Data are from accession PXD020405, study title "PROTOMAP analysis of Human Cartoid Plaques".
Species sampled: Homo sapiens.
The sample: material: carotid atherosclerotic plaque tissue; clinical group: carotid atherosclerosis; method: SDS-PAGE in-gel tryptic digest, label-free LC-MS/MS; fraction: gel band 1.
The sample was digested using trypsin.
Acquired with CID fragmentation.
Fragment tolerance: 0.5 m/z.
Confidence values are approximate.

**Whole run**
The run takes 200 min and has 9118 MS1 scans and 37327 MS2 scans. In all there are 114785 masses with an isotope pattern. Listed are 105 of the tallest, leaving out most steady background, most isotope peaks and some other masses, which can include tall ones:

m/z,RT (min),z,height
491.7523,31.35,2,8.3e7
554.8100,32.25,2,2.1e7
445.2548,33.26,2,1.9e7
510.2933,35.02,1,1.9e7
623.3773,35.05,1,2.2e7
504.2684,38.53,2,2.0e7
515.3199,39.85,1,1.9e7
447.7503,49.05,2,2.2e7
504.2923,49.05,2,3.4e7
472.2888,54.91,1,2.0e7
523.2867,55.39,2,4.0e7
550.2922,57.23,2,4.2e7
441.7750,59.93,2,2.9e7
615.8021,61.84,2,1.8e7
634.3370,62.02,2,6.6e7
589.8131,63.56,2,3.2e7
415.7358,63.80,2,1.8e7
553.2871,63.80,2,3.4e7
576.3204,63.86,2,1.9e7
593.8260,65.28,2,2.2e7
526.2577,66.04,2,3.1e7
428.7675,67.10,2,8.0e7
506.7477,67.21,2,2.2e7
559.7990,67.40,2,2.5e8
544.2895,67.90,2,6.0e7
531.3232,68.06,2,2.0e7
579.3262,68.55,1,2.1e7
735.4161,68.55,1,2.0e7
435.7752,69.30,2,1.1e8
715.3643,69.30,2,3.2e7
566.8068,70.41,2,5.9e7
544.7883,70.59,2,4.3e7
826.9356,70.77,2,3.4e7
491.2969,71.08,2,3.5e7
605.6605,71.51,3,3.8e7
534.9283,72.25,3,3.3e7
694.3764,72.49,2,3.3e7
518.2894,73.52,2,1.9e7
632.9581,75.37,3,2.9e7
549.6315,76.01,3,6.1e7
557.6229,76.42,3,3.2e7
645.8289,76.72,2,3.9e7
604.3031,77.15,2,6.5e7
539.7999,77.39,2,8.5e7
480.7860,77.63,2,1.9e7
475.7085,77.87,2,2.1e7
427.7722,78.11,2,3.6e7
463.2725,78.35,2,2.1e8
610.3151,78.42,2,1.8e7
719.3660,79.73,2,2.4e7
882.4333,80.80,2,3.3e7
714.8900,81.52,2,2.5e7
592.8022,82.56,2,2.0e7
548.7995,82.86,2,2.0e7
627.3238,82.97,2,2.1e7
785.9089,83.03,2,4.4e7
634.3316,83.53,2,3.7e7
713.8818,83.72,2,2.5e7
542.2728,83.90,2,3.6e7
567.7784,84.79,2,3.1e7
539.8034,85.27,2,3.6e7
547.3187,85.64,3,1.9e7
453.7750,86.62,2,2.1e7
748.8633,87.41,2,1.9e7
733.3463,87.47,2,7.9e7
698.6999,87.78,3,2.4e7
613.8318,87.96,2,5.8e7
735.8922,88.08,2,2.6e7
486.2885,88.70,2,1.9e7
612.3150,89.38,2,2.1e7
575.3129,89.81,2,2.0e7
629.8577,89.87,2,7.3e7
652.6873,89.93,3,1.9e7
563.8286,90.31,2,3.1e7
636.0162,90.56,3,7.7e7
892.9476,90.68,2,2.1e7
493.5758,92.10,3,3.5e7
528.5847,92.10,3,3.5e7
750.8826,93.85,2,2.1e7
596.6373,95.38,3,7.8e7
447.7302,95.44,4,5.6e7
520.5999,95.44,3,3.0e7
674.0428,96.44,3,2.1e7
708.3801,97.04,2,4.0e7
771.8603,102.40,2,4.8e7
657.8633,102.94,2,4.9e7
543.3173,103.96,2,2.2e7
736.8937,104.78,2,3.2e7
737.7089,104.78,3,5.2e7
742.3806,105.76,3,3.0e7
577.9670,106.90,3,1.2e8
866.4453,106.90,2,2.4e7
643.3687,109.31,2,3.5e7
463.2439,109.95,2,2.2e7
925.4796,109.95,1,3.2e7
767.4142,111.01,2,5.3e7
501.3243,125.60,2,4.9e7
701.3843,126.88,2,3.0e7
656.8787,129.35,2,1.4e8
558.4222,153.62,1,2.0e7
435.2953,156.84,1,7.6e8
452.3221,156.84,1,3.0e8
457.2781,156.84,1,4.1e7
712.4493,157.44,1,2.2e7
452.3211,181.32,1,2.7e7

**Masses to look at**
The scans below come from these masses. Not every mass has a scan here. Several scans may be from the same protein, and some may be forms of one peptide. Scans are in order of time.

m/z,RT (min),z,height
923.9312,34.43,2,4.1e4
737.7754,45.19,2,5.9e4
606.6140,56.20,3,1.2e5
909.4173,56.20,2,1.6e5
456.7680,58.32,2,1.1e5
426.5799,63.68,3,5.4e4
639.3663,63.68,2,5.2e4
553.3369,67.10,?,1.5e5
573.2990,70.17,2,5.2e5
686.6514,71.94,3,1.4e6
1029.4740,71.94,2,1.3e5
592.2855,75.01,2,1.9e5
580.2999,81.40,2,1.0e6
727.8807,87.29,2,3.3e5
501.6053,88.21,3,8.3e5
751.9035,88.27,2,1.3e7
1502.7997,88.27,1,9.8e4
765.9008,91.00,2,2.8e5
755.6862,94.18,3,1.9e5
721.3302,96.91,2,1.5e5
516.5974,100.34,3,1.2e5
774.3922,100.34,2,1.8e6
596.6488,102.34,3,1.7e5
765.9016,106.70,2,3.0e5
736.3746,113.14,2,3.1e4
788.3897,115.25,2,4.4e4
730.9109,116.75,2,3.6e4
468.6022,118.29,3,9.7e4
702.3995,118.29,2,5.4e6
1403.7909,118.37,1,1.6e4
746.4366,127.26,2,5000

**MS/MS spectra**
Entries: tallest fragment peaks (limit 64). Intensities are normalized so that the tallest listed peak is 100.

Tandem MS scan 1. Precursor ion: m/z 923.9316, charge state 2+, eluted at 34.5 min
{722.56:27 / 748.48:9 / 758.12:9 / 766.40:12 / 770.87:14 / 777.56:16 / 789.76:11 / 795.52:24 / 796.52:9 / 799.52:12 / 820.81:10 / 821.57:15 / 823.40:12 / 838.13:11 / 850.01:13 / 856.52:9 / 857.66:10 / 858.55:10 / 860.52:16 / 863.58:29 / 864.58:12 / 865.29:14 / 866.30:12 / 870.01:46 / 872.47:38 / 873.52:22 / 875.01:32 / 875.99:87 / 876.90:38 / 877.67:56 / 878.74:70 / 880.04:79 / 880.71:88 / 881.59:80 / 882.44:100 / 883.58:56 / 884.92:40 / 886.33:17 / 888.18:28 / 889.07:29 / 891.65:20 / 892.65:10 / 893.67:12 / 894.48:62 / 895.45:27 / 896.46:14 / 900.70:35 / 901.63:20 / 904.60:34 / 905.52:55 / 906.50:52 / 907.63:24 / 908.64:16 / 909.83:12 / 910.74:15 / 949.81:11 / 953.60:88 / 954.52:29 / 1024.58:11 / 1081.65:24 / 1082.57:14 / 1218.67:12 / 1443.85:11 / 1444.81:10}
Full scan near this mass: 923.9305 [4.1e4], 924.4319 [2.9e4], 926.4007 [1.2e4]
Rank 1: ATC(cam)APQHGAPGPGPAD(cam)ASK (prob. 0.65)
Protein: Filamin-A (FLNA, P21333), if the peptide is right
Labelled peaks: 722.56 (y15^2), 758.12 (y16^2), 766.40 (b7), 799.52 (y8), 823.40 (b8), 838.13 (y17^2), 856.52 (y9), 894.48 (b9), 895.45 (b9 M+1), 953.60 (y10), 954.52 (y10 M+1), 1024.58 (y11), 1081.65 (y12), 1082.57 (y12 M+1), 1218.67 (y13), 1443.85 (y15), 1444.81 (y15 M+1)

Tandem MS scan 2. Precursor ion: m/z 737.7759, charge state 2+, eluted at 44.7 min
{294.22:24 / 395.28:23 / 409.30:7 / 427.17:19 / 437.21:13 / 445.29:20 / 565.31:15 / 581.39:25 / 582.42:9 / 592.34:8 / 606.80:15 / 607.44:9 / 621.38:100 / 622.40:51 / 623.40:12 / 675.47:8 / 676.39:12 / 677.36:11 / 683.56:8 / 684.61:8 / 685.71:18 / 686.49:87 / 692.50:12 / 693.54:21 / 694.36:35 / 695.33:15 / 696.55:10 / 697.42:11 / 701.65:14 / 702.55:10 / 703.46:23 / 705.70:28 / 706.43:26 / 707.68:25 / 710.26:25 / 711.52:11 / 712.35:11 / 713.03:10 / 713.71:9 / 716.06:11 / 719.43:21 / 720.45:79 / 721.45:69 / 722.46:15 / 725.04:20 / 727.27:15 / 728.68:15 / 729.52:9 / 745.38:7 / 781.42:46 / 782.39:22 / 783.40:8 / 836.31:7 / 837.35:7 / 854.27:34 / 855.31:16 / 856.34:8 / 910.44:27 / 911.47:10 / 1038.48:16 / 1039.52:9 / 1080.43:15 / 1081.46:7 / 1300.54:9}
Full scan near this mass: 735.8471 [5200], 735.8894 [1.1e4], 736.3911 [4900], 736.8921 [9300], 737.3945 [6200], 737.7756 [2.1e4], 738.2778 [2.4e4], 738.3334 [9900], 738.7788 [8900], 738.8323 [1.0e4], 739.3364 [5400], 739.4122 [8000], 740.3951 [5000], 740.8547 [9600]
Rank 1: M(ox)DC(pam)QEC(cam)PEGYR (prob. 0.90)
Protein: Filamin-A (FLNA, P21333)
Labelled peaks: 395.28 (y3), 409.30 (a3), 437.21 (b3), 565.31 (b4), 606.80 (y9^2), 621.38 (y5), 622.40 (y5 M+1), 694.36 (b5), 695.33 (b5 M+1), 781.42 (y6), 782.39 (y6 M+1), 836.31 (b6-H2O), 854.27 (b6), 855.31 (b6 M+1), 910.44 (y7), 911.47 (y7 M+1), 1038.48 (y8), 1039.52 (y8 M+1), 1080.43 (b8), 1081.46 (b8 M+1), 1300.54 (b10)

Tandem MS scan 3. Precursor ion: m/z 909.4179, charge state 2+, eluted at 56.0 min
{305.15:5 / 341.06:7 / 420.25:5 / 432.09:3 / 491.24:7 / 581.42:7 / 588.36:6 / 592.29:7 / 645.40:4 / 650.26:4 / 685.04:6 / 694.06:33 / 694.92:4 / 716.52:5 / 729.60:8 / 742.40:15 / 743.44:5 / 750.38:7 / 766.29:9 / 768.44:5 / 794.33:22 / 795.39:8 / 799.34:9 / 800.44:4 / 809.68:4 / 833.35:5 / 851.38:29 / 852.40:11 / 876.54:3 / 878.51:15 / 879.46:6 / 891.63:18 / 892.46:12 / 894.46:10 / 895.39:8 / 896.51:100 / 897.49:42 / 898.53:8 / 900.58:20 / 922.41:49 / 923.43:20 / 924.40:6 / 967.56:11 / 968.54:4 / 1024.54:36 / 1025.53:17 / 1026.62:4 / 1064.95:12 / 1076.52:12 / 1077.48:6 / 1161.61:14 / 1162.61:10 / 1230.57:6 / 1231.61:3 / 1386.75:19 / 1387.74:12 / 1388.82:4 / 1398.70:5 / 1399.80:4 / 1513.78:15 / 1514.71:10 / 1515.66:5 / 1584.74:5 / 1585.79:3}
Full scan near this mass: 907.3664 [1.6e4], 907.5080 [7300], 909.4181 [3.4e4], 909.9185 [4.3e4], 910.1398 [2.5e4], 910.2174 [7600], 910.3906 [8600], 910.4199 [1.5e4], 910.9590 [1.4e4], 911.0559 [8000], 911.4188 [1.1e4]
Rank 1: (fo)-ATC(cam)APQHGAPGPGPADASK (prob. 0.85)
Protein: Filamin-A (FLNA, P21333)
Labelled peaks: 305.15 (y3), 420.25 (y4), 432.09 (b4), 491.24 (y5), 581.42 (y13^2), 588.36 (y6), 645.40 (y7), 694.06 (y15^2), 729.60 (y16^2), 742.40 (y8), 743.44 (y8 M+1), 766.29 (a7), 794.33 (b7), 795.39 (b7 M+1), 799.34 (y9), 800.44 (y9 M+1), 833.35 (b8-H2O), 851.38 (b8), 852.40 (b8 M+1), 878.51 (y10-H2O), 894.46 (a9), 896.51 (y10), 897.49 (y10 M+1), 900.58 (precursor-H2O^2), 922.41 (b9), 923.43 (b9 M+1), 967.56 (y11), 968.54 (y11 M+1), 1024.54 (y12), 1025.53 (y12 M+1), 1076.52 (b11), 1077.48 (b11 M+1), 1161.61 (y13), 1162.61 (y13 M+1), 1230.57 (b13), 1231.61 (b13 M+1), 1386.75 (y15), 1387.74 (y15 M+1), 1398.70 (b15), 1399.80 (b15 M+1), 1513.78 (b16), 1514.71 (b16 M+1), 1584.74 (b17), 1585.79 (b17 M+1)

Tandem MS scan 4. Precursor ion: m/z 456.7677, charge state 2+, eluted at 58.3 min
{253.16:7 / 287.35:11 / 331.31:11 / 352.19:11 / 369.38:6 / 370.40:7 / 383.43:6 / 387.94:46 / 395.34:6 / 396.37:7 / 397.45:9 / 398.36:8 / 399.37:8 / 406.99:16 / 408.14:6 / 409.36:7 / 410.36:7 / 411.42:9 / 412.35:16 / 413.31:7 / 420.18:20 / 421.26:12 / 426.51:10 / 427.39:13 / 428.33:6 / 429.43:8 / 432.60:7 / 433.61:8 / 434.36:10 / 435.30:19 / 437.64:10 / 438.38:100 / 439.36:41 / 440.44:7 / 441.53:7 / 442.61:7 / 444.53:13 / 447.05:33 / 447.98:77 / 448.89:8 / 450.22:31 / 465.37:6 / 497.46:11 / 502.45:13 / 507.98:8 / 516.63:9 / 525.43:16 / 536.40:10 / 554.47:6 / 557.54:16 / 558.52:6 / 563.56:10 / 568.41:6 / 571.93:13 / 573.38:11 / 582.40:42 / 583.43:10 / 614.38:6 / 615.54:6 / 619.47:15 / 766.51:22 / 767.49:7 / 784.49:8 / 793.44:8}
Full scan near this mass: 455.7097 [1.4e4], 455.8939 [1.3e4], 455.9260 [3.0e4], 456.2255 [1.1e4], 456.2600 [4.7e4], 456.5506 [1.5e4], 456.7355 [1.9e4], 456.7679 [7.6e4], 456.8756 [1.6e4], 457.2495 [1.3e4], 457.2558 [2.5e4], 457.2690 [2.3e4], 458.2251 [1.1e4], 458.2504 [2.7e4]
Rank 1: (fo)-RLNIGPSK (prob. 0.70)
Protein: Collagen alpha-3(VI) chain (COL6A3, P12111), if the peptide is right
Labelled peaks: 331.31 (y3), 395.34 (b3-NH3), 412.35 (b3), 447.98 (precursor-H2O^2), 525.43 (b4), 554.47 (a5), 582.40 (b5), 583.43 (b5 M+1), 615.54 (y6), 766.51 (b7), 767.49 (b7 M+1)

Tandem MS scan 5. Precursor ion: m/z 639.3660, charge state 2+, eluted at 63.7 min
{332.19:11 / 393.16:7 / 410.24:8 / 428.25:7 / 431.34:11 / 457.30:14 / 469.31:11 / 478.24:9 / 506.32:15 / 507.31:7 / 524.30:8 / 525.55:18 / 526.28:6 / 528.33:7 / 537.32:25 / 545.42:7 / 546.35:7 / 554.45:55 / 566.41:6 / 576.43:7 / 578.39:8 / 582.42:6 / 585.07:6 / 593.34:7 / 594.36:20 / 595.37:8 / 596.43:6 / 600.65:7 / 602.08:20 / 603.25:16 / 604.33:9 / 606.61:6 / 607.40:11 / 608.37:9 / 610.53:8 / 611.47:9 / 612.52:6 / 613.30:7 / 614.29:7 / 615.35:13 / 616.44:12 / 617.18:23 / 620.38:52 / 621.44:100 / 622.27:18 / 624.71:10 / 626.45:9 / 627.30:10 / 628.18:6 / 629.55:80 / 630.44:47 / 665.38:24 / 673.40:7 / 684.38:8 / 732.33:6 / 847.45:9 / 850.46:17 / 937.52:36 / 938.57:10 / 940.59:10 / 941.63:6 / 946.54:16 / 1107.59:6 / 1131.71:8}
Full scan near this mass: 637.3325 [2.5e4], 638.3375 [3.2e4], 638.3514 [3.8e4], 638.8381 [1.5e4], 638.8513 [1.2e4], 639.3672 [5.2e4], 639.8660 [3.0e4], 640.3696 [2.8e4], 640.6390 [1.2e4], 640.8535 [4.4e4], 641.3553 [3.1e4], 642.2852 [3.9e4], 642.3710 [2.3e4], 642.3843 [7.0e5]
Rank 1: GLGLSK(cam)AYVGQK (prob. 0.90)
Protein: Filamin-A (FLNA, P21333)
Labelled peaks: 332.19 (y3), 410.24 (b5-H2O), 428.25 (b5), 431.34 (y4), 469.31 (y8^2), 554.45 (y10^2), 594.36 (y5), 613.30 (b6), 665.38 (y6), 684.38 (b7), 847.45 (b8), 850.46 (y7), 937.52 (y8), 938.57 (y8 M+1), 946.54 (b9), 1107.59 (y10), 1131.71 (b11)

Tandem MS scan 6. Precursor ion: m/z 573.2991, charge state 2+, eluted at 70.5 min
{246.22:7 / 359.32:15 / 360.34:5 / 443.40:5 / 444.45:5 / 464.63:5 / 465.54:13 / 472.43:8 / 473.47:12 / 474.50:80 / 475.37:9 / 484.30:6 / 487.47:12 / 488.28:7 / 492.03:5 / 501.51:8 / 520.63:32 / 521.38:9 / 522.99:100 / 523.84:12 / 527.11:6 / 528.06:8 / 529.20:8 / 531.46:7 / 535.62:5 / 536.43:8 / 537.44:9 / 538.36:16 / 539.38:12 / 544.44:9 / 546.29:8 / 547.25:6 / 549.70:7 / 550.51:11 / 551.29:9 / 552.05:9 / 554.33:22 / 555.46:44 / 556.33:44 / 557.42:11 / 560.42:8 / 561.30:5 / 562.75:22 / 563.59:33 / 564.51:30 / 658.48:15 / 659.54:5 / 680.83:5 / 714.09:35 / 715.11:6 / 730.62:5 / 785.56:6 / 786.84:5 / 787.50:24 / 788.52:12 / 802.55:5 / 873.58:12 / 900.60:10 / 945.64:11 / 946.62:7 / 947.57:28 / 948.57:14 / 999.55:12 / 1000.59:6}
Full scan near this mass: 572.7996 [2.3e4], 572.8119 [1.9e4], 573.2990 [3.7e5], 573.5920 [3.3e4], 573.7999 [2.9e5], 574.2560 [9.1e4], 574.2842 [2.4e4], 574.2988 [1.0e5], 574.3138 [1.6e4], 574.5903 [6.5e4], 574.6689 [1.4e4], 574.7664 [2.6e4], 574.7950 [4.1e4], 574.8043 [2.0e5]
Rank 1: TPC(cam)EE(cam)ILVK (prob. 0.70)
Protein: Filamin-A (FLNA, P21333), if the peptide is right
Labelled peaks: 246.22 (y2), 359.32 (y3), 360.34 (y3 M+1), 472.43 (y4), 474.50 (y7^2), 488.28 (b4), 522.99 (y8^2), 658.48 (y5), 659.54 (y5 M+1), 787.50 (y6), 788.52 (y6 M+1), 900.60 (b7), 947.57 (y7), 948.57 (y7 M+1), 999.55 (b8), 1000.59 (b8 M+1)

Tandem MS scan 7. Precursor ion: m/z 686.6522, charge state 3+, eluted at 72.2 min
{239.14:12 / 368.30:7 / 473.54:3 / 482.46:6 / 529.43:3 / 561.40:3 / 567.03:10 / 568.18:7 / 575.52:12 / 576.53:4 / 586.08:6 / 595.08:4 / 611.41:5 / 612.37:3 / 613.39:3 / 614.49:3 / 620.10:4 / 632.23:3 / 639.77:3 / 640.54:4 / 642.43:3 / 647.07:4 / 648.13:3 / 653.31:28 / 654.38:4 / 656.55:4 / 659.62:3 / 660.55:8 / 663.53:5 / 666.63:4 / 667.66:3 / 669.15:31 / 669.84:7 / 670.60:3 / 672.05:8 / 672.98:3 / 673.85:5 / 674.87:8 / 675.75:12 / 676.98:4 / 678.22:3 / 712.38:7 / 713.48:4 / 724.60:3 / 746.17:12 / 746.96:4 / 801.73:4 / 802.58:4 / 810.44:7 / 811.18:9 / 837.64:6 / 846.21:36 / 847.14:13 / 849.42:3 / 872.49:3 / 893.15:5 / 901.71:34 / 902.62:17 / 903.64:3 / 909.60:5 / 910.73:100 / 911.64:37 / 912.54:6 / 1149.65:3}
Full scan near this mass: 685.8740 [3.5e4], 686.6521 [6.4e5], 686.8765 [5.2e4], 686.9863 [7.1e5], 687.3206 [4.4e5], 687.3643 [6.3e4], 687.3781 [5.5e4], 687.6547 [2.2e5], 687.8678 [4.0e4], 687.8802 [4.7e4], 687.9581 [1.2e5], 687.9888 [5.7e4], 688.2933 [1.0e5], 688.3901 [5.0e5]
Rank 1: THEAEIVEGENHTYC(cam)IR (prob. 0.99)
Protein: Filamin-A (FLNA, P21333)
Labelled peaks: 239.14 (b2), 368.30 (b3), 575.52 (y9^2), 611.41 (y4), 612.37 (y4 M+1), 639.77 (y10^2), 653.31 (y16^3 or a6), 673.85 (b12^2), 712.38 (y5), 713.48 (y5 M+1), 746.17 (y12^2), 810.44 (y13^2), 846.21 (y14^2), 849.42 (y6), 901.71 (y15-H2O^2), 909.60 (b8), 910.73 (y15^2), 1149.65 (y9)

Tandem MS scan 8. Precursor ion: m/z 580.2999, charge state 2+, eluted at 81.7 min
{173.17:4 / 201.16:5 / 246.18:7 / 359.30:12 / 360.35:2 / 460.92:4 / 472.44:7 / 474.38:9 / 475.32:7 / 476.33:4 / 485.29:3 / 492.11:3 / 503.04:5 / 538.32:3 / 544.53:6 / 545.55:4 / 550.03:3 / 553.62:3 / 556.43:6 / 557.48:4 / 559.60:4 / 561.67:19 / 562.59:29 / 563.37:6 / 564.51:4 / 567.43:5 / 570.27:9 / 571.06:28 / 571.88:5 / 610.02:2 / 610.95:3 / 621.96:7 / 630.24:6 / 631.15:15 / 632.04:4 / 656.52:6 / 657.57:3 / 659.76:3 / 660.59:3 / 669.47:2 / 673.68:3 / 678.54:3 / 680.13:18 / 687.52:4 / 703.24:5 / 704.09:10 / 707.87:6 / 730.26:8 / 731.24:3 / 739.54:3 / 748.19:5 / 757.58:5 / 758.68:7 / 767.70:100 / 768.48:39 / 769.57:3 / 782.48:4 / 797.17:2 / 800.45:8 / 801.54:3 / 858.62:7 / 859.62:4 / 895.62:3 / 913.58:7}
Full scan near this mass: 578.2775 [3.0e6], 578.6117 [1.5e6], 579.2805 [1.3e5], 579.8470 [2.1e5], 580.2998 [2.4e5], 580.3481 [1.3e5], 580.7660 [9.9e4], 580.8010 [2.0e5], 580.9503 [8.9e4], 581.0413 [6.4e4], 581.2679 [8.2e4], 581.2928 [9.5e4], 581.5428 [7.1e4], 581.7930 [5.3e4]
Rank 1: no confident match

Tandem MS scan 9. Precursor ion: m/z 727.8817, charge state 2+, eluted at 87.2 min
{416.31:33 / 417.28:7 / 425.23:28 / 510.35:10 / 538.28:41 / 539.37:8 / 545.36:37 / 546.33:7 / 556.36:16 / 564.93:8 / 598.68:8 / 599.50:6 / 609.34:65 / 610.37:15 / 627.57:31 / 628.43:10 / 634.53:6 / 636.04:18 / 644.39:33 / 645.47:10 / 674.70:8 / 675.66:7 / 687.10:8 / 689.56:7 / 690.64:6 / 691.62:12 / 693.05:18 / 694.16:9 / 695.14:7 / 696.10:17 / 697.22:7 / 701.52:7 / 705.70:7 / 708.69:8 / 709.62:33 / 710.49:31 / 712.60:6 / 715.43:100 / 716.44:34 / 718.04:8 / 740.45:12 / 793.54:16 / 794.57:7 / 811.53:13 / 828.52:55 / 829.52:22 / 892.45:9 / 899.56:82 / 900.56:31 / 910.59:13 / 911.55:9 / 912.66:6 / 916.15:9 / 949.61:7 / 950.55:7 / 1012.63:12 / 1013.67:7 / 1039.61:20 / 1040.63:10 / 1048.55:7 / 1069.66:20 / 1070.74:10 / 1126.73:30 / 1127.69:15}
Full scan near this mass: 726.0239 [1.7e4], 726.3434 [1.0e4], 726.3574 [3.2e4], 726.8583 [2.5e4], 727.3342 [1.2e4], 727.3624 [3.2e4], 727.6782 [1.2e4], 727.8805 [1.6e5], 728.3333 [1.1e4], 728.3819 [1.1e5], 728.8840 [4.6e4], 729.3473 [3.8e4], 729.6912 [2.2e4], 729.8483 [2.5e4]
Rank 1: EAGAGGLAIAVEGPS(fo)K (prob. 0.85)
Protein: Filamin-A (FLNA, P21333)
Labelled peaks: 416.31 (y4), 417.28 (y4 M+1), 425.23 (b6-H2O), 538.28 (b7-H2O), 545.36 (y5), 546.33 (y5 M+1), 556.36 (b7), 609.34 (b8-H2O), 610.37 (b8-H2O M+1), 644.39 (y6), 645.47 (y6 M+1), 715.43 (y7), 716.44 (y7 M+1), 740.45 (b9), 793.54 (b10-H2O), 794.57 (b10-H2O M+1), 811.53 (b10), 828.52 (y8), 829.52 (y8 M+1), 899.56 (y9), 900.56 (y9 M+1), 910.59 (b11), 911.55 (b11 M+1), 1012.63 (y10), 1013.67 (y10 M+1), 1039.61 (b12), 1040.63 (b12 M+1), 1069.66 (y11), 1070.74 (y11 M+1), 1126.73 (y12), 1127.69 (y12 M+1)

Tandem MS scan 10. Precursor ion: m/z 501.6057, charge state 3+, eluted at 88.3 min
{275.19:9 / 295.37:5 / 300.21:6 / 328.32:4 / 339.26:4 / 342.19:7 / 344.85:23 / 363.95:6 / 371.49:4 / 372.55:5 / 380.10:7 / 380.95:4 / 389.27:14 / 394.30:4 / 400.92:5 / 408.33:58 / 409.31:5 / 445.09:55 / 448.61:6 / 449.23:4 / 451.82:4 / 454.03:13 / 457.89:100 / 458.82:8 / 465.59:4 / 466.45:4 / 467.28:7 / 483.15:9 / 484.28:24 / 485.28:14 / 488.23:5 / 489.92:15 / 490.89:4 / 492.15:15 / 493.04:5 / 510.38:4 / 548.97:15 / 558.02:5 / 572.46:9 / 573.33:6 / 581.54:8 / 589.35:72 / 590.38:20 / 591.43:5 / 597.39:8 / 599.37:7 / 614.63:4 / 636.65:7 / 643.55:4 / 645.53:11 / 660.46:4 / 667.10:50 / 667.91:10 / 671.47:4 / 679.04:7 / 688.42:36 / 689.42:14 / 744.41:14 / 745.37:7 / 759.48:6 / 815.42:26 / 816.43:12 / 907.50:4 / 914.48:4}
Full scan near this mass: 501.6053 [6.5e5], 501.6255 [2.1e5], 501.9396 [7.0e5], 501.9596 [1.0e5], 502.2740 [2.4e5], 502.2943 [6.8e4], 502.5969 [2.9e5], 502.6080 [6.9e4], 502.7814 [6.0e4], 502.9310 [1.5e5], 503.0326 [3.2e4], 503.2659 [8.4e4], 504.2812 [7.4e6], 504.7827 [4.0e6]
Rank 1: VNQPASFAVSLNGAK (prob. 0.99)
Protein: Filamin-A (FLNA, P21333)
Labelled peaks: 275.19 (y3), 342.19 (b3), 344.85 (y7^2), 389.27 (y4), 408.33 (b8^2), 454.03 (y9^2), 457.89 (b9^2), 484.28 (y5-H2O), 510.38 (b5), 548.97 (b11-H2O^2), 572.46 (y12-H2O^2 or y6-NH3), 581.54 (y12^2), 589.35 (y6), 590.38 (y6 M+1), 597.39 (b6), 645.53 (y13^2), 688.42 (y7), 689.42 (y7 M+1), 744.41 (b7), 745.37 (b7 M+1), 759.48 (y8), 815.42 (b8), 816.43 (b8 M+1), 914.48 (b9)

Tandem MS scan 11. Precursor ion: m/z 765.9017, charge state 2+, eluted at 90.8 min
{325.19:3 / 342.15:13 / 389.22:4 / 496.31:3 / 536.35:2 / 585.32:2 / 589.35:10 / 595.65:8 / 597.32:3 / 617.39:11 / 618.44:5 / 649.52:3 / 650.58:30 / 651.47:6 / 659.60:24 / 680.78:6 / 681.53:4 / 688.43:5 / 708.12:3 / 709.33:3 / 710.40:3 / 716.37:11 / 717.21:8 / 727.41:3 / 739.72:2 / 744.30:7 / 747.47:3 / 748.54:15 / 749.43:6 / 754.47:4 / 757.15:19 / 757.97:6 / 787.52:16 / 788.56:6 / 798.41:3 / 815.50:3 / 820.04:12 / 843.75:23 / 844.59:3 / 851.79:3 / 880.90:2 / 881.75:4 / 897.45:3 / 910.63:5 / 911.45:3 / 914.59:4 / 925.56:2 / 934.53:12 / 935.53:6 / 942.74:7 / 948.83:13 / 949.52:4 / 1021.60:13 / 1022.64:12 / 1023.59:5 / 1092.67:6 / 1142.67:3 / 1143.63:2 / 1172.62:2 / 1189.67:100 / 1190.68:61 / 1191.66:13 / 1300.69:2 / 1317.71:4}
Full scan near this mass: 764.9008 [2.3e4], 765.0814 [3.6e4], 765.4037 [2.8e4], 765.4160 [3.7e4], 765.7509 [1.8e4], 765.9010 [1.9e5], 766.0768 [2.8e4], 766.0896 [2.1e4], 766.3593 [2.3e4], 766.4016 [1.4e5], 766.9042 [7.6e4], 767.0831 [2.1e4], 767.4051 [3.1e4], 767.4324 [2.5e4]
Relative to scan 10, the neutral mass is about 27.99 Da heavier. The peaks in common include scan 10's b3, b6, b7, b8, b9 and y4. Shifted by that mass, divided by the ion's charge: that scan's y6 to 617.39, y8 to 787.52, y12^2 to 595.65, y13^2 to 659.60.
Rank 1: VNQPASFAVS(fo)LNGAK (prob. 0.85)
Protein: Filamin-A (FLNA, P21333)
Labelled peaks: 325.19 (b3-NH3), 342.15 (b3), 389.22 (y4), 595.65 (y12^2), 597.32 (b6), 617.39 (y6), 618.44 (y6 M+1), 650.58 (y13-H2O^2), 659.60 (y13^2), 716.37 (y7 or y14^2), 727.41 (b7-NH3), 744.30 (b7), 757.15 (precursor-H2O^2), 787.52 (y8), 788.56 (y8 M+1), 798.41 (b8-NH3), 815.50 (b8), 897.45 (b9-NH3), 914.59 (b9), 934.53 (y9), 935.53 (y9 M+1), 1021.60 (y10), 1092.67 (y11), 1142.67 (b11), 1143.63 (b11 M+1), 1172.62 (y12-NH3), 1189.67 (y12), 1190.68 (y12 M+1), 1300.69 (y13-NH3), 1317.71 (y13)

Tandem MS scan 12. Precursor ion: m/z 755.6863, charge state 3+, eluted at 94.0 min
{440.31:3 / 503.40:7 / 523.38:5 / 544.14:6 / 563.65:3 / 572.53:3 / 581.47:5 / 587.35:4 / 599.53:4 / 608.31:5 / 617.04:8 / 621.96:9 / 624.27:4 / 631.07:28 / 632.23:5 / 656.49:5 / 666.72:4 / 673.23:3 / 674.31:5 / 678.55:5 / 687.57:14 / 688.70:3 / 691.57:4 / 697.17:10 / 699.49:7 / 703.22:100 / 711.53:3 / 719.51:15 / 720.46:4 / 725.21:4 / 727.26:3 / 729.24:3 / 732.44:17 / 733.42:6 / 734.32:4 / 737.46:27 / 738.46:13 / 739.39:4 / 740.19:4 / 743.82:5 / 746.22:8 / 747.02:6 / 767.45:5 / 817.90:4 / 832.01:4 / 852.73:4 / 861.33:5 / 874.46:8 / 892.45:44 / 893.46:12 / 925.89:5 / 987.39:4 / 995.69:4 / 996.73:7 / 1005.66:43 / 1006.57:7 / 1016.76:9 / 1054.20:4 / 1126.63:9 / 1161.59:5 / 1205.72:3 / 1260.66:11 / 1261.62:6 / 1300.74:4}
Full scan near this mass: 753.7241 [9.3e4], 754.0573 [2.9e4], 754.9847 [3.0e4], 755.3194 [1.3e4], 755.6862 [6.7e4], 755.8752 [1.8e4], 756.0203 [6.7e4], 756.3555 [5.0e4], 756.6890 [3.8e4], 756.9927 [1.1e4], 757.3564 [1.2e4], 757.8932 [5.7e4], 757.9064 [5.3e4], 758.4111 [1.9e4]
Rank 1: TGPPSYAKDDEVIC(cam)TSFYSK (prob. 0.99)
Protein: Laminin subunit alpha-2 (LAMA2, P24043)
Labelled peaks: 440.31 (b5), 581.47 (b11^2), 621.96 (b12-H2O^2), 631.07 (b12^2), 674.31 (b7), 687.57 (b13^2), 697.17 (y18-H2O^3), 703.22 (y18^3), 732.44 (y6), 733.42 (y6 M+1), 767.45 (b14^2), 817.90 (b15^2), 832.01 (y14^2), 874.46 (y7-H2O), 892.45 (y7), 893.46 (y7 M+1), 1005.66 (y8 or y17^2), 1016.76 (b18^2), 1054.20 (y18^2), 1161.59 (b11), 1260.66 (b12), 1261.62 (b12 M+1)

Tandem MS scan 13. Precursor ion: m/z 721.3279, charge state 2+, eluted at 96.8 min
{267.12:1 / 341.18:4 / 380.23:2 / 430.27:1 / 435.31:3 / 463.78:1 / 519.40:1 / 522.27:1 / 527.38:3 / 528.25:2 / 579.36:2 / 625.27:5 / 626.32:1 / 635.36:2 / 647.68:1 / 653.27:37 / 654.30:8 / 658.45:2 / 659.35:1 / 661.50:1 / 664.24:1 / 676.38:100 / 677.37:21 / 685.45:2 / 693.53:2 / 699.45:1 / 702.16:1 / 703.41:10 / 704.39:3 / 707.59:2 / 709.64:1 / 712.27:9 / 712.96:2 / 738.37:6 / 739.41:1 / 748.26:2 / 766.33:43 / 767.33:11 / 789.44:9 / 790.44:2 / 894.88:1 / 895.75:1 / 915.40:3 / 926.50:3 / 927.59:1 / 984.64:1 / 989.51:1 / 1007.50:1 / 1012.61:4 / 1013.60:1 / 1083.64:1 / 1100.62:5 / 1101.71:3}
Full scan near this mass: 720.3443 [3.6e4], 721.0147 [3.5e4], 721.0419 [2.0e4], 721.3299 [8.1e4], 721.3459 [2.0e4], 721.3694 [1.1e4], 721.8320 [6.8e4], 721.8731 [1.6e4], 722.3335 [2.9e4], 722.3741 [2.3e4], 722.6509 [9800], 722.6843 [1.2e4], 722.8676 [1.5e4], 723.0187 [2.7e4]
Rank 1: (fo)-WGDEHIPGSPYR (prob. 0.90)
Protein: Filamin-A (FLNA, P21333)
Labelled peaks: 435.31 (y3), 579.36 (y5), 625.27 (a5), 653.27 (b5), 654.30 (b5 M+1), 676.38 (y6), 677.37 (y6 M+1), 712.27 (precursor-H2O^2), 738.37 (a6), 766.33 (b6), 767.33 (b6 M+1), 789.44 (y7), 790.44 (y7 M+1), 926.50 (y8), 927.59 (y8 M+1)

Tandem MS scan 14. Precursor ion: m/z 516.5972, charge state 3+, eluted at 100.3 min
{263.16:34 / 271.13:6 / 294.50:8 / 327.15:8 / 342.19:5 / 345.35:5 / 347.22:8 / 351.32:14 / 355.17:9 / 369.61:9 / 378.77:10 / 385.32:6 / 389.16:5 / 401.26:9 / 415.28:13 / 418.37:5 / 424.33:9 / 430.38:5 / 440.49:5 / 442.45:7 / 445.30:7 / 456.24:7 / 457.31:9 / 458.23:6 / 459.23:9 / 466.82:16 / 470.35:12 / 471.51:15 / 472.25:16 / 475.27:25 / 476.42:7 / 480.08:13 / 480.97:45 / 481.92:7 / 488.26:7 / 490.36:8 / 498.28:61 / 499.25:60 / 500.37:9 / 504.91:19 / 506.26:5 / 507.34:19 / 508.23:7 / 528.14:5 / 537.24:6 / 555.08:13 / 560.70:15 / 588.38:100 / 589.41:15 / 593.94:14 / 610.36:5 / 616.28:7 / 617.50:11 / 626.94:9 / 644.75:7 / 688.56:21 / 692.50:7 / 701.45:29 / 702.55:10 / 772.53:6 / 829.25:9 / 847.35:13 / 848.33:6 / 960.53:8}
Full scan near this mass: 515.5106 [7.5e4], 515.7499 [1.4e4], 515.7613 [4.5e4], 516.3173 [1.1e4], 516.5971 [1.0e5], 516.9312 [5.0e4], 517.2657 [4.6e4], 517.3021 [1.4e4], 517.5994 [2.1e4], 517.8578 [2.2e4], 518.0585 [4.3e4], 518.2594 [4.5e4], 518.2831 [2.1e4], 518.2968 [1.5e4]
Rank 1: GDSIDQC(cam)ALIQSIK (prob. 0.99)
Protein: Collagen alpha-3(VI) chain (COL6A3, P12111)
Labelled peaks: 347.22 (y3), 351.32 (y6^2), 355.17 (b4-H2O), 415.28 (b8-H2O^2), 424.33 (b8^2), 457.31 (y4-H2O), 466.82 (y8^2), 475.27 (y4), 476.42 (y4 M+1), 480.97 (b9^2), 488.26 (b5), 537.24 (b10^2), 588.38 (y5), 589.41 (y5 M+1), 616.28 (b6), 688.56 (y12^2), 701.45 (y6 or b13^2), 772.53 (y7), 847.35 (b8), 848.33 (b8 M+1), 960.53 (b9)

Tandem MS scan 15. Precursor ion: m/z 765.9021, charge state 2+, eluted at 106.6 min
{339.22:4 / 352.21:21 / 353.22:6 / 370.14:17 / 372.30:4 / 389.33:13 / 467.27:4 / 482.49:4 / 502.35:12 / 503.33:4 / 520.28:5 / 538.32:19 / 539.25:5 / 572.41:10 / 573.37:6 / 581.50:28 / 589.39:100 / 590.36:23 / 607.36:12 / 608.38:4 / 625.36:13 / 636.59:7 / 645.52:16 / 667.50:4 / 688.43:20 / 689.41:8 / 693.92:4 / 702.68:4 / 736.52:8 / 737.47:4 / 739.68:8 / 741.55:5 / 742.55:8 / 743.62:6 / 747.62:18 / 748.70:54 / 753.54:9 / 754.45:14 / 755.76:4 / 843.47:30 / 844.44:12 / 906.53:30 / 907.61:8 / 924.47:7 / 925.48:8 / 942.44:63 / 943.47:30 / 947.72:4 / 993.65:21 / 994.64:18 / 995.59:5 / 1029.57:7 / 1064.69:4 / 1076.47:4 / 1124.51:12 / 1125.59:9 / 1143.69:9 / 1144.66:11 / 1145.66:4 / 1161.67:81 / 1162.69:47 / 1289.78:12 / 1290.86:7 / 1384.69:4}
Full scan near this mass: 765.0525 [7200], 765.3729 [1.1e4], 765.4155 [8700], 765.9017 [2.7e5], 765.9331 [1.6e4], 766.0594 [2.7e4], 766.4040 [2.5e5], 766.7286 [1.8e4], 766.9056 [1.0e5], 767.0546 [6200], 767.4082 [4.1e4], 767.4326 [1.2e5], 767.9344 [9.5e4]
Against scan 10, this peptide measures about 27.99 Da heavier. Shared peaks include that scan's y4, y6, y7, y12^2 and y13^2. Shifted by that mass: that scan's b3 to 370.14, b5 to 538.32, b6 to 625.36, b8 to 843.47, b9 to 942.44.
Rank 1: (fo)-VNQPASFAVSLNGAK (prob. 0.85)
Protein: Filamin-A (FLNA, P21333)
Labelled peaks: 352.21 (b3-H2O), 370.14 (b3), 372.30 (y4-NH3), 389.33 (y4), 467.27 (b4), 502.35 (y5), 503.33 (y5 M+1), 520.28 (b5-H2O), 538.32 (b5), 539.25 (b5 M+1), 572.41 (y6-NH3 or y12-H2O^2), 581.50 (y12^2), 589.39 (y6), 590.36 (y6 M+1), 607.36 (b6-H2O), 625.36 (b6), 645.52 (y13^2), 688.43 (y7), 689.41 (y7 M+1), 741.55 (y8-H2O), 742.55 (y8-NH3), 754.45 (b7-H2O), 843.47 (b8), 844.44 (b8 M+1), 906.53 (y9), 907.61 (y9 M+1), 924.47 (b9-H2O), 925.48 (b9-NH3), 942.44 (b9), 943.47 (b9 M+1), 993.65 (y10), 1029.57 (b10), 1064.69 (y11), 1143.69 (y12-H2O), 1144.66 (y12-NH3), 1145.66 (y12-NH3 M+1), 1161.67 (y12), 1162.69 (y12 M+1), 1289.78 (y13), 1290.86 (y13 M+1), 1384.69 (b14)

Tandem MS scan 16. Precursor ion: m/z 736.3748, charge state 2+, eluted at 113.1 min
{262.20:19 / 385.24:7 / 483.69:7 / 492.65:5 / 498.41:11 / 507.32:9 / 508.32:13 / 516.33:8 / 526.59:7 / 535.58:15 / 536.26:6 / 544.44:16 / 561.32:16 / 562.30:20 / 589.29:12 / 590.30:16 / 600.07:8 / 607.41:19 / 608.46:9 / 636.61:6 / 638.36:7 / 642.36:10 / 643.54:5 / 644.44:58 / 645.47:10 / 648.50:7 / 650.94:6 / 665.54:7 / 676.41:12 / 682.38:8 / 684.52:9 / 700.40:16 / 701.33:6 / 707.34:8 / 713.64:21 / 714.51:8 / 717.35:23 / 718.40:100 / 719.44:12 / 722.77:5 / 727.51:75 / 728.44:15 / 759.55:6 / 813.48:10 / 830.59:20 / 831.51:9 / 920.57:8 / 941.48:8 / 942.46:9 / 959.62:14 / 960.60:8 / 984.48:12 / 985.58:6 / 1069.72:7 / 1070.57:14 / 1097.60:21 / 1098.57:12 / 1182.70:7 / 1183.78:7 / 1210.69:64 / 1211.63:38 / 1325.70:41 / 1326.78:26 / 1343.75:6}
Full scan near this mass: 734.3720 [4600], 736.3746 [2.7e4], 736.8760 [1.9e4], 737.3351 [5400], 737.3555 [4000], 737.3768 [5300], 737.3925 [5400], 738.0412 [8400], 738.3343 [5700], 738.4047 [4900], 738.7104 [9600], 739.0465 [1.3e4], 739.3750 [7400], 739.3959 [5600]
Rank 1: (fo)-NLEQEADRLIDK (prob. 0.90)
Protein: Laminin subunit alpha-2 (LAMA2, P24043)
Labelled peaks: 262.20 (y2), 385.24 (b3), 544.44 (y9^2), 600.07 (y10-H2O^2), 642.36 (b5), 643.54 (b5 M+1), 644.44 (y5), 645.47 (y5 M+1), 665.54 (y11^2), 727.51 (precursor-H2O^2), 759.55 (y6), 813.48 (y7-NH3), 830.59 (y7), 831.51 (y7 M+1), 959.62 (y8), 960.60 (y8 M+1), 984.48 (b8), 985.58 (b8 M+1), 1069.72 (y9-H2O), 1097.60 (b9), 1098.57 (b9 M+1), 1182.70 (a10), 1210.69 (b10), 1211.63 (b10 M+1), 1325.70 (b11), 1326.78 (b11 M+1)

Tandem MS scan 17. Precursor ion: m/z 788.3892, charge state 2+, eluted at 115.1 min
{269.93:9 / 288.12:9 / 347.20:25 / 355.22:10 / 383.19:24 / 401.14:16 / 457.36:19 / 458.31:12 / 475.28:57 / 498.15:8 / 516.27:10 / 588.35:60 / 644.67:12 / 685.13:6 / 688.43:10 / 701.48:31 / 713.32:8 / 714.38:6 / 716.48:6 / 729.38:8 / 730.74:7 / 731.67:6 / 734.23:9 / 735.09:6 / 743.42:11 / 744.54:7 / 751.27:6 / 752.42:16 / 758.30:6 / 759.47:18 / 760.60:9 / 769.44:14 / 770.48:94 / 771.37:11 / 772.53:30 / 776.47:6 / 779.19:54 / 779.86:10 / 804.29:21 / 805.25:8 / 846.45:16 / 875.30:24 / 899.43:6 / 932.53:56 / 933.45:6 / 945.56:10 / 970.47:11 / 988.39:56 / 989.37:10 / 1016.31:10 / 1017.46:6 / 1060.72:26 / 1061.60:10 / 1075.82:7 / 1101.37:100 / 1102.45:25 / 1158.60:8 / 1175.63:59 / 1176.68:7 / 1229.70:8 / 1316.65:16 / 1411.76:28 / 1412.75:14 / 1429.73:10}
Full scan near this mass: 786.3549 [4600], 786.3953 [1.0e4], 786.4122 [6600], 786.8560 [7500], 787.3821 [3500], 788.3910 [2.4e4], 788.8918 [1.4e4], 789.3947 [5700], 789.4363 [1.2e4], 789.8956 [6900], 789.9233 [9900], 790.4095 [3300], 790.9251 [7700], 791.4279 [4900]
Against scan 14, this peptide measures about 27.99 Da heavier. Shared peaks include scan 14's y3, y4, y5, y7 and y12^2. Shifted by that mass: scan 14's b5 to 516.27, b8 to 875.30, b9 to 988.39.
Rank 1: (fo)-GDSIDQC(cam)ALIQSIK (prob. 0.90)
Protein: Collagen alpha-3(VI) chain (COL6A3, P12111)
Labelled peaks: 269.93 (b3-H2O), 288.12 (b3), 347.20 (y3), 383.19 (b4-H2O), 401.14 (b4), 457.36 (y4-H2O), 475.28 (y4), 498.15 (b5-H2O), 516.27 (b5), 588.35 (y5), 688.43 (y12^2), 701.48 (y6), 772.53 (y7), 779.19 (precursor-H2O^2), 804.29 (b7), 805.25 (b7 M+1), 875.30 (b8), 932.53 (y8), 933.45 (y8 M+1), 970.47 (b9-H2O), 988.39 (b9), 989.37 (b9 M+1), 1060.72 (y9), 1061.60 (y9 M+1), 1101.37 (b10), 1102.45 (b10 M+1), 1158.60 (y10-NH3), 1175.63 (y10), 1176.68 (y10 M+1), 1229.70 (b11), 1316.65 (b12), 1429.73 (b13)

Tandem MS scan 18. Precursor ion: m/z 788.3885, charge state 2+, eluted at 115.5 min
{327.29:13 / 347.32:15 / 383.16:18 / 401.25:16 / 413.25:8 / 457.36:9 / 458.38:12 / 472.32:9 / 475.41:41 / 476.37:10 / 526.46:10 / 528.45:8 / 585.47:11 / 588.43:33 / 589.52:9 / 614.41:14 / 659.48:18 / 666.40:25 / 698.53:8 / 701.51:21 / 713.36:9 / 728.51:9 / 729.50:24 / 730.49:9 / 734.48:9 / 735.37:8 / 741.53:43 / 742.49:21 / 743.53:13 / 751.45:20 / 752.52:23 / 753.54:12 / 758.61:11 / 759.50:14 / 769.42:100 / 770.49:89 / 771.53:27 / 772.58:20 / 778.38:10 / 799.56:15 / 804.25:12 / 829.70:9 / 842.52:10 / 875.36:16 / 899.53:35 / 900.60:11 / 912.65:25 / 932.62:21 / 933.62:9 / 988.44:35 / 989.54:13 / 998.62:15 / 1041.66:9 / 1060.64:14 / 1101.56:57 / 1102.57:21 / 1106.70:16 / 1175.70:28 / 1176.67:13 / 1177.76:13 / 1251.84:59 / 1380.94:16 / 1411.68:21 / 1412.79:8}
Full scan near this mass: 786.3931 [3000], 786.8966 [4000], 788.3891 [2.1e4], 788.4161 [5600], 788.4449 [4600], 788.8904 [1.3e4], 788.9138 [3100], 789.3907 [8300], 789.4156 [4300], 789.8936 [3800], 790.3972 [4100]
Same precursor as scan 17 and at about the same time. Recurring here: scan 17's y3, y4, y5, y6, y7, y8, y9 and y10.
Rank 1: (fo)-GDSIDQC(cam)ALIQSIK (prob. 0.85)
Protein: Collagen alpha-3(VI) chain (COL6A3, P12111)
Labelled peaks: 347.32 (y3), 383.16 (b4-H2O), 401.25 (b4), 457.36 (y4-H2O), 458.38 (y4-NH3), 475.41 (y4), 476.37 (y4 M+1), 588.43 (y5), 589.52 (y5 M+1), 701.51 (y6), 772.58 (y7), 804.25 (b7), 875.36 (b8), 932.62 (y8), 933.62 (y8 M+1), 988.44 (b9), 989.54 (b9 M+1), 1060.64 (y9), 1101.56 (b10), 1102.57 (b10 M+1), 1175.70 (y10), 1176.67 (y10 M+1), 1411.68 (b13-H2O), 1412.79 (b13-H2O M+1)

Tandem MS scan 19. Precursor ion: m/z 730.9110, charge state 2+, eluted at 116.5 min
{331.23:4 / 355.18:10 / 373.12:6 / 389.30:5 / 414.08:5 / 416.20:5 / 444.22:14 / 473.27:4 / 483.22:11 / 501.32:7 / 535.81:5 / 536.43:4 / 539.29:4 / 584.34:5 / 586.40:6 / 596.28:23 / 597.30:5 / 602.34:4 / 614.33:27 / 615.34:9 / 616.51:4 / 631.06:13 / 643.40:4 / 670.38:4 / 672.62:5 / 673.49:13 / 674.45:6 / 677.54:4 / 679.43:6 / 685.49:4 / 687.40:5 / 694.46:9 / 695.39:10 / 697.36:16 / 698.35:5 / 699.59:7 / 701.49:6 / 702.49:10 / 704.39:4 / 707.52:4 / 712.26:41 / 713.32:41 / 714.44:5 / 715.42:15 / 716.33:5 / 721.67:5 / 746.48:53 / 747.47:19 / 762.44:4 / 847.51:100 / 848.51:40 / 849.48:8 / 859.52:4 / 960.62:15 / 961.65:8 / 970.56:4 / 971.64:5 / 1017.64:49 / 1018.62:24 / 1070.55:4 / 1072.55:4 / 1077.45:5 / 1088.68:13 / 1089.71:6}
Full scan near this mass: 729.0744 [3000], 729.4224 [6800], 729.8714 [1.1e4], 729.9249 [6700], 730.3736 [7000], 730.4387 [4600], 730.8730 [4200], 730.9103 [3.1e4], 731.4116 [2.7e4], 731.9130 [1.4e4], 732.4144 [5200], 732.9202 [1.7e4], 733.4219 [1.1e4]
Rank 1: LSD(cam)AGITPLFLTR (prob. 0.75)
Protein: Collagen alpha-3(VI) chain (COL6A3, P12111), if the peptide is right
Labelled peaks: 355.18 (b3-H2O), 373.12 (b3), 389.30 (y3), 416.20 (a4), 444.22 (b4), 473.27 (a5), 483.22 (b5-H2O), 501.32 (b5), 536.43 (y4), 596.28 (b6-H2O), 597.30 (b6-H2O M+1), 614.33 (b6), 615.34 (b6 M+1), 631.06 (y11^2), 687.40 (a7), 697.36 (b7-H2O), 698.35 (b7-H2O M+1), 715.42 (b7), 716.33 (b7 M+1), 746.48 (y6), 747.47 (y6 M+1), 847.51 (y7), 848.51 (y7 M+1), 960.62 (y8), 961.65 (y8 M+1), 1017.64 (y9), 1018.62 (y9 M+1), 1072.55 (b10), 1088.68 (y10), 1089.71 (y10 M+1)

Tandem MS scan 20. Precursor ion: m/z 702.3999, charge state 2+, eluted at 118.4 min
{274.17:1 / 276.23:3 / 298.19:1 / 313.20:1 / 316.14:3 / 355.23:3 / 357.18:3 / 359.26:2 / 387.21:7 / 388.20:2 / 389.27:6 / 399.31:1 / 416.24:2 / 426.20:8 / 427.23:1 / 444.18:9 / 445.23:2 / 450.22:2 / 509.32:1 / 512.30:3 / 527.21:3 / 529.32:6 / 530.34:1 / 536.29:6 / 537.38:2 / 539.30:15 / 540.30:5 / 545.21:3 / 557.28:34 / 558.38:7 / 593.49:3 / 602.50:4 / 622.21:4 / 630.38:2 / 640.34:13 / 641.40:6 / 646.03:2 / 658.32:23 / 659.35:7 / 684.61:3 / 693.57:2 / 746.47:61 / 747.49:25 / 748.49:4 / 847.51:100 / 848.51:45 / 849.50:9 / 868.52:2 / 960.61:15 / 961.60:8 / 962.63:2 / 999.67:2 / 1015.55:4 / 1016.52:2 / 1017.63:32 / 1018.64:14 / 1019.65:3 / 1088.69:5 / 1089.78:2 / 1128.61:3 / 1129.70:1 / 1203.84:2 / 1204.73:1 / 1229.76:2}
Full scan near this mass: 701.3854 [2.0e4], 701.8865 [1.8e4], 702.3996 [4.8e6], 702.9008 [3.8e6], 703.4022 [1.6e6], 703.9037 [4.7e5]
Rank 1: LSDAGITPLFLTR (prob. 0.99)
Protein: Collagen alpha-3(VI) chain (COL6A3, P12111)
Labelled peaks: 276.23 (y2), 298.19 (b3-H2O), 316.14 (b3), 387.21 (b4), 388.20 (b4 M+1), 389.27 (y3), 426.20 (b5-H2O), 427.23 (b5-H2O M+1), 444.18 (b5), 445.23 (b5 M+1), 529.32 (a6), 536.29 (y4), 537.38 (y4 M+1), 539.30 (b6-H2O), 557.28 (b6), 558.38 (b6 M+1), 602.50 (y11^2), 630.38 (a7), 640.34 (b7-H2O), 641.40 (b7-H2O M+1), 658.32 (b7), 659.35 (b7 M+1), 693.57 (precursor-H2O^2), 746.47 (y6), 747.49 (y6 M+1), 847.51 (y7), 848.51 (y7 M+1), 868.52 (b9), 960.61 (y8), 961.60 (y8 M+1), 1015.55 (b10), 1016.52 (b10 M+1), 1017.63 (y9), 1018.64 (y9 M+1), 1088.69 (y10), 1089.78 (y10 M+1), 1128.61 (b11), 1129.70 (b11 M+1)

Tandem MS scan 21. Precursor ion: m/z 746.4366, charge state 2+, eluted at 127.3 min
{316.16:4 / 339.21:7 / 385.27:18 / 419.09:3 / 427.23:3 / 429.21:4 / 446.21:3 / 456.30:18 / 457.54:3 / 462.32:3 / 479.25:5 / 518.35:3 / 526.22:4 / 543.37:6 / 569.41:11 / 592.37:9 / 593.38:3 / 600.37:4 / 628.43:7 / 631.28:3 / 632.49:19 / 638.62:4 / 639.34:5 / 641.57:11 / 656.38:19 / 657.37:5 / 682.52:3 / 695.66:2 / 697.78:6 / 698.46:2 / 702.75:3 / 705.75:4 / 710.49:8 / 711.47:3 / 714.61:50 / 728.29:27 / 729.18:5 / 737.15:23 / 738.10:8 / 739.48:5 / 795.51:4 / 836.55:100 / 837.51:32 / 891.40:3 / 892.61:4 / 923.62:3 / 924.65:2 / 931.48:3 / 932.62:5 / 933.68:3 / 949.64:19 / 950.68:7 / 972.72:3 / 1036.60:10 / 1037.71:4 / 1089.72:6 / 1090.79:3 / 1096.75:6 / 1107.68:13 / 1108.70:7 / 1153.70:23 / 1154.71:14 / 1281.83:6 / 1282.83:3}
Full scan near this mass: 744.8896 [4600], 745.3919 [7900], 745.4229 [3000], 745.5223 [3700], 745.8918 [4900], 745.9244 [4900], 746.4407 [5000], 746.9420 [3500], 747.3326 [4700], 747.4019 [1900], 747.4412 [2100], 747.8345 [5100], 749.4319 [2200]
Rank 1: PLQGM(ox)LPGLLAPLR (prob. 0.90)
Protein: Collagen alpha-3(VI) chain (COL6A3, P12111)
Labelled peaks: 339.21 (b3), 385.27 (y3), 456.30 (y4), 526.22 (b5-NH3), 543.37 (b5), 569.41 (y5), 628.43 (a6), 639.34 (b6-NH3), 641.57 (y12^2), 656.38 (b6), 657.37 (b6 M+1), 682.52 (y6), 739.48 (y7), 836.55 (y8), 837.51 (y8 M+1), 923.62 (b9), 924.65 (b9 M+1), 932.62 (y9-NH3), 933.68 (y9-NH3 M+1), 949.64 (y9), 950.68 (y9 M+1), 1036.60 (b10), 1037.71 (b10 M+1), 1089.72 (b11-H2O), 1090.79 (b11-H2O M+1), 1096.75 (y10), 1107.68 (b11), 1108.70 (b11 M+1), 1153.70 (y11), 1154.71 (y11 M+1), 1281.83 (y12), 1282.83 (y12 M+1)

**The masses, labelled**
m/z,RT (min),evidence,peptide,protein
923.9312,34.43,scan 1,ATC(cam)APQHGAPGPGPAD(cam)ASK (uncertain),"FLNA, if the peptide is right"
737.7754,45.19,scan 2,M(ox)DC(pam)QEC(cam)PEGYR,FLNA
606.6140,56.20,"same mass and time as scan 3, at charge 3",(fo)-ATC(cam)APQHGAPGPGPADASK,FLNA
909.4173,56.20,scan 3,(fo)-ATC(cam)APQHGAPGPGPADASK,FLNA
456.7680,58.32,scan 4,(fo)-RLNIGPSK (uncertain),"COL6A3, if the peptide is right"
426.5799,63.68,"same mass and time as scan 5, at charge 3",GLGLSK(cam)AYVGQK,FLNA
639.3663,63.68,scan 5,GLGLSK(cam)AYVGQK,FLNA
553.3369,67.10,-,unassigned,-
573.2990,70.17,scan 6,TPC(cam)EE(cam)ILVK (uncertain),"FLNA, if the peptide is right"
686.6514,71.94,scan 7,THEAEIVEGENHTYC(cam)IR,FLNA
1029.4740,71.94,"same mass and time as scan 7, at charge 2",THEAEIVEGENHTYC(cam)IR,FLNA
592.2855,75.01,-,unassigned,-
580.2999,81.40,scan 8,unassigned,-
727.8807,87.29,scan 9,EAGAGGLAIAVEGPS(fo)K,FLNA
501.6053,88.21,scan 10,VNQPASFAVSLNGAK,FLNA
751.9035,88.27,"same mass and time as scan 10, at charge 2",VNQPASFAVSLNGAK,FLNA
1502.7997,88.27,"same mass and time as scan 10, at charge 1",VNQPASFAVSLNGAK,FLNA
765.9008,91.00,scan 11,VNQPASFAVS(fo)LNGAK,FLNA
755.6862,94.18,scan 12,TGPPSYAKDDEVIC(cam)TSFYSK,LAMA2
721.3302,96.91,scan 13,(fo)-WGDEHIPGSPYR,FLNA
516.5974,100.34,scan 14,GDSIDQC(cam)ALIQSIK,COL6A3
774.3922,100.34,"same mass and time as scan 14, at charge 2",GDSIDQC(cam)ALIQSIK,COL6A3
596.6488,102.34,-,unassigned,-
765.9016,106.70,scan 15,(fo)-VNQPASFAVSLNGAK,FLNA
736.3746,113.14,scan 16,(fo)-NLEQEADRLIDK,LAMA2
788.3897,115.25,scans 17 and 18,(fo)-GDSIDQC(cam)ALIQSIK,COL6A3
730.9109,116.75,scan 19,LSD(cam)AGITPLFLTR (uncertain),"COL6A3, if the peptide is right"
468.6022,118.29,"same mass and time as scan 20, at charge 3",LSDAGITPLFLTR,COL6A3
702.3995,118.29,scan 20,LSDAGITPLFLTR,COL6A3
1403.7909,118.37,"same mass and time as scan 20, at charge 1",LSDAGITPLFLTR,COL6A3
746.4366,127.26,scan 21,PLQGM(ox)LPGLLAPLR,COL6A3

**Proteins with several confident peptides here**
- Scans 2, 3, 5, 7, 9, 10, 11, 13 and 15: 7 peptides of Filamin-A (FLNA, P21333). These scans cover residues 2185-2201, 2265-2280, 2347-2361, 2474-2484, 2541-2559, 2564-2575 and 2632-2643 of its 2647 residues. Scans 1 and 6 may belong here too.
- Scans 12 and 16: 2 peptides of Laminin subunit alpha-2 (LAMA2, P24043). These scans cover residues 186-205 and 2101-2112 of its 3122 residues.
- Scans 14, 17, 18, 20 and 21: 3 peptides of Collagen alpha-3(VI) chain (COL6A3, P12111). These scans cover residues 612-625, 2371-2384 and 2533-2545 of its 3177 residues. Scans 4 and 19 may belong here too.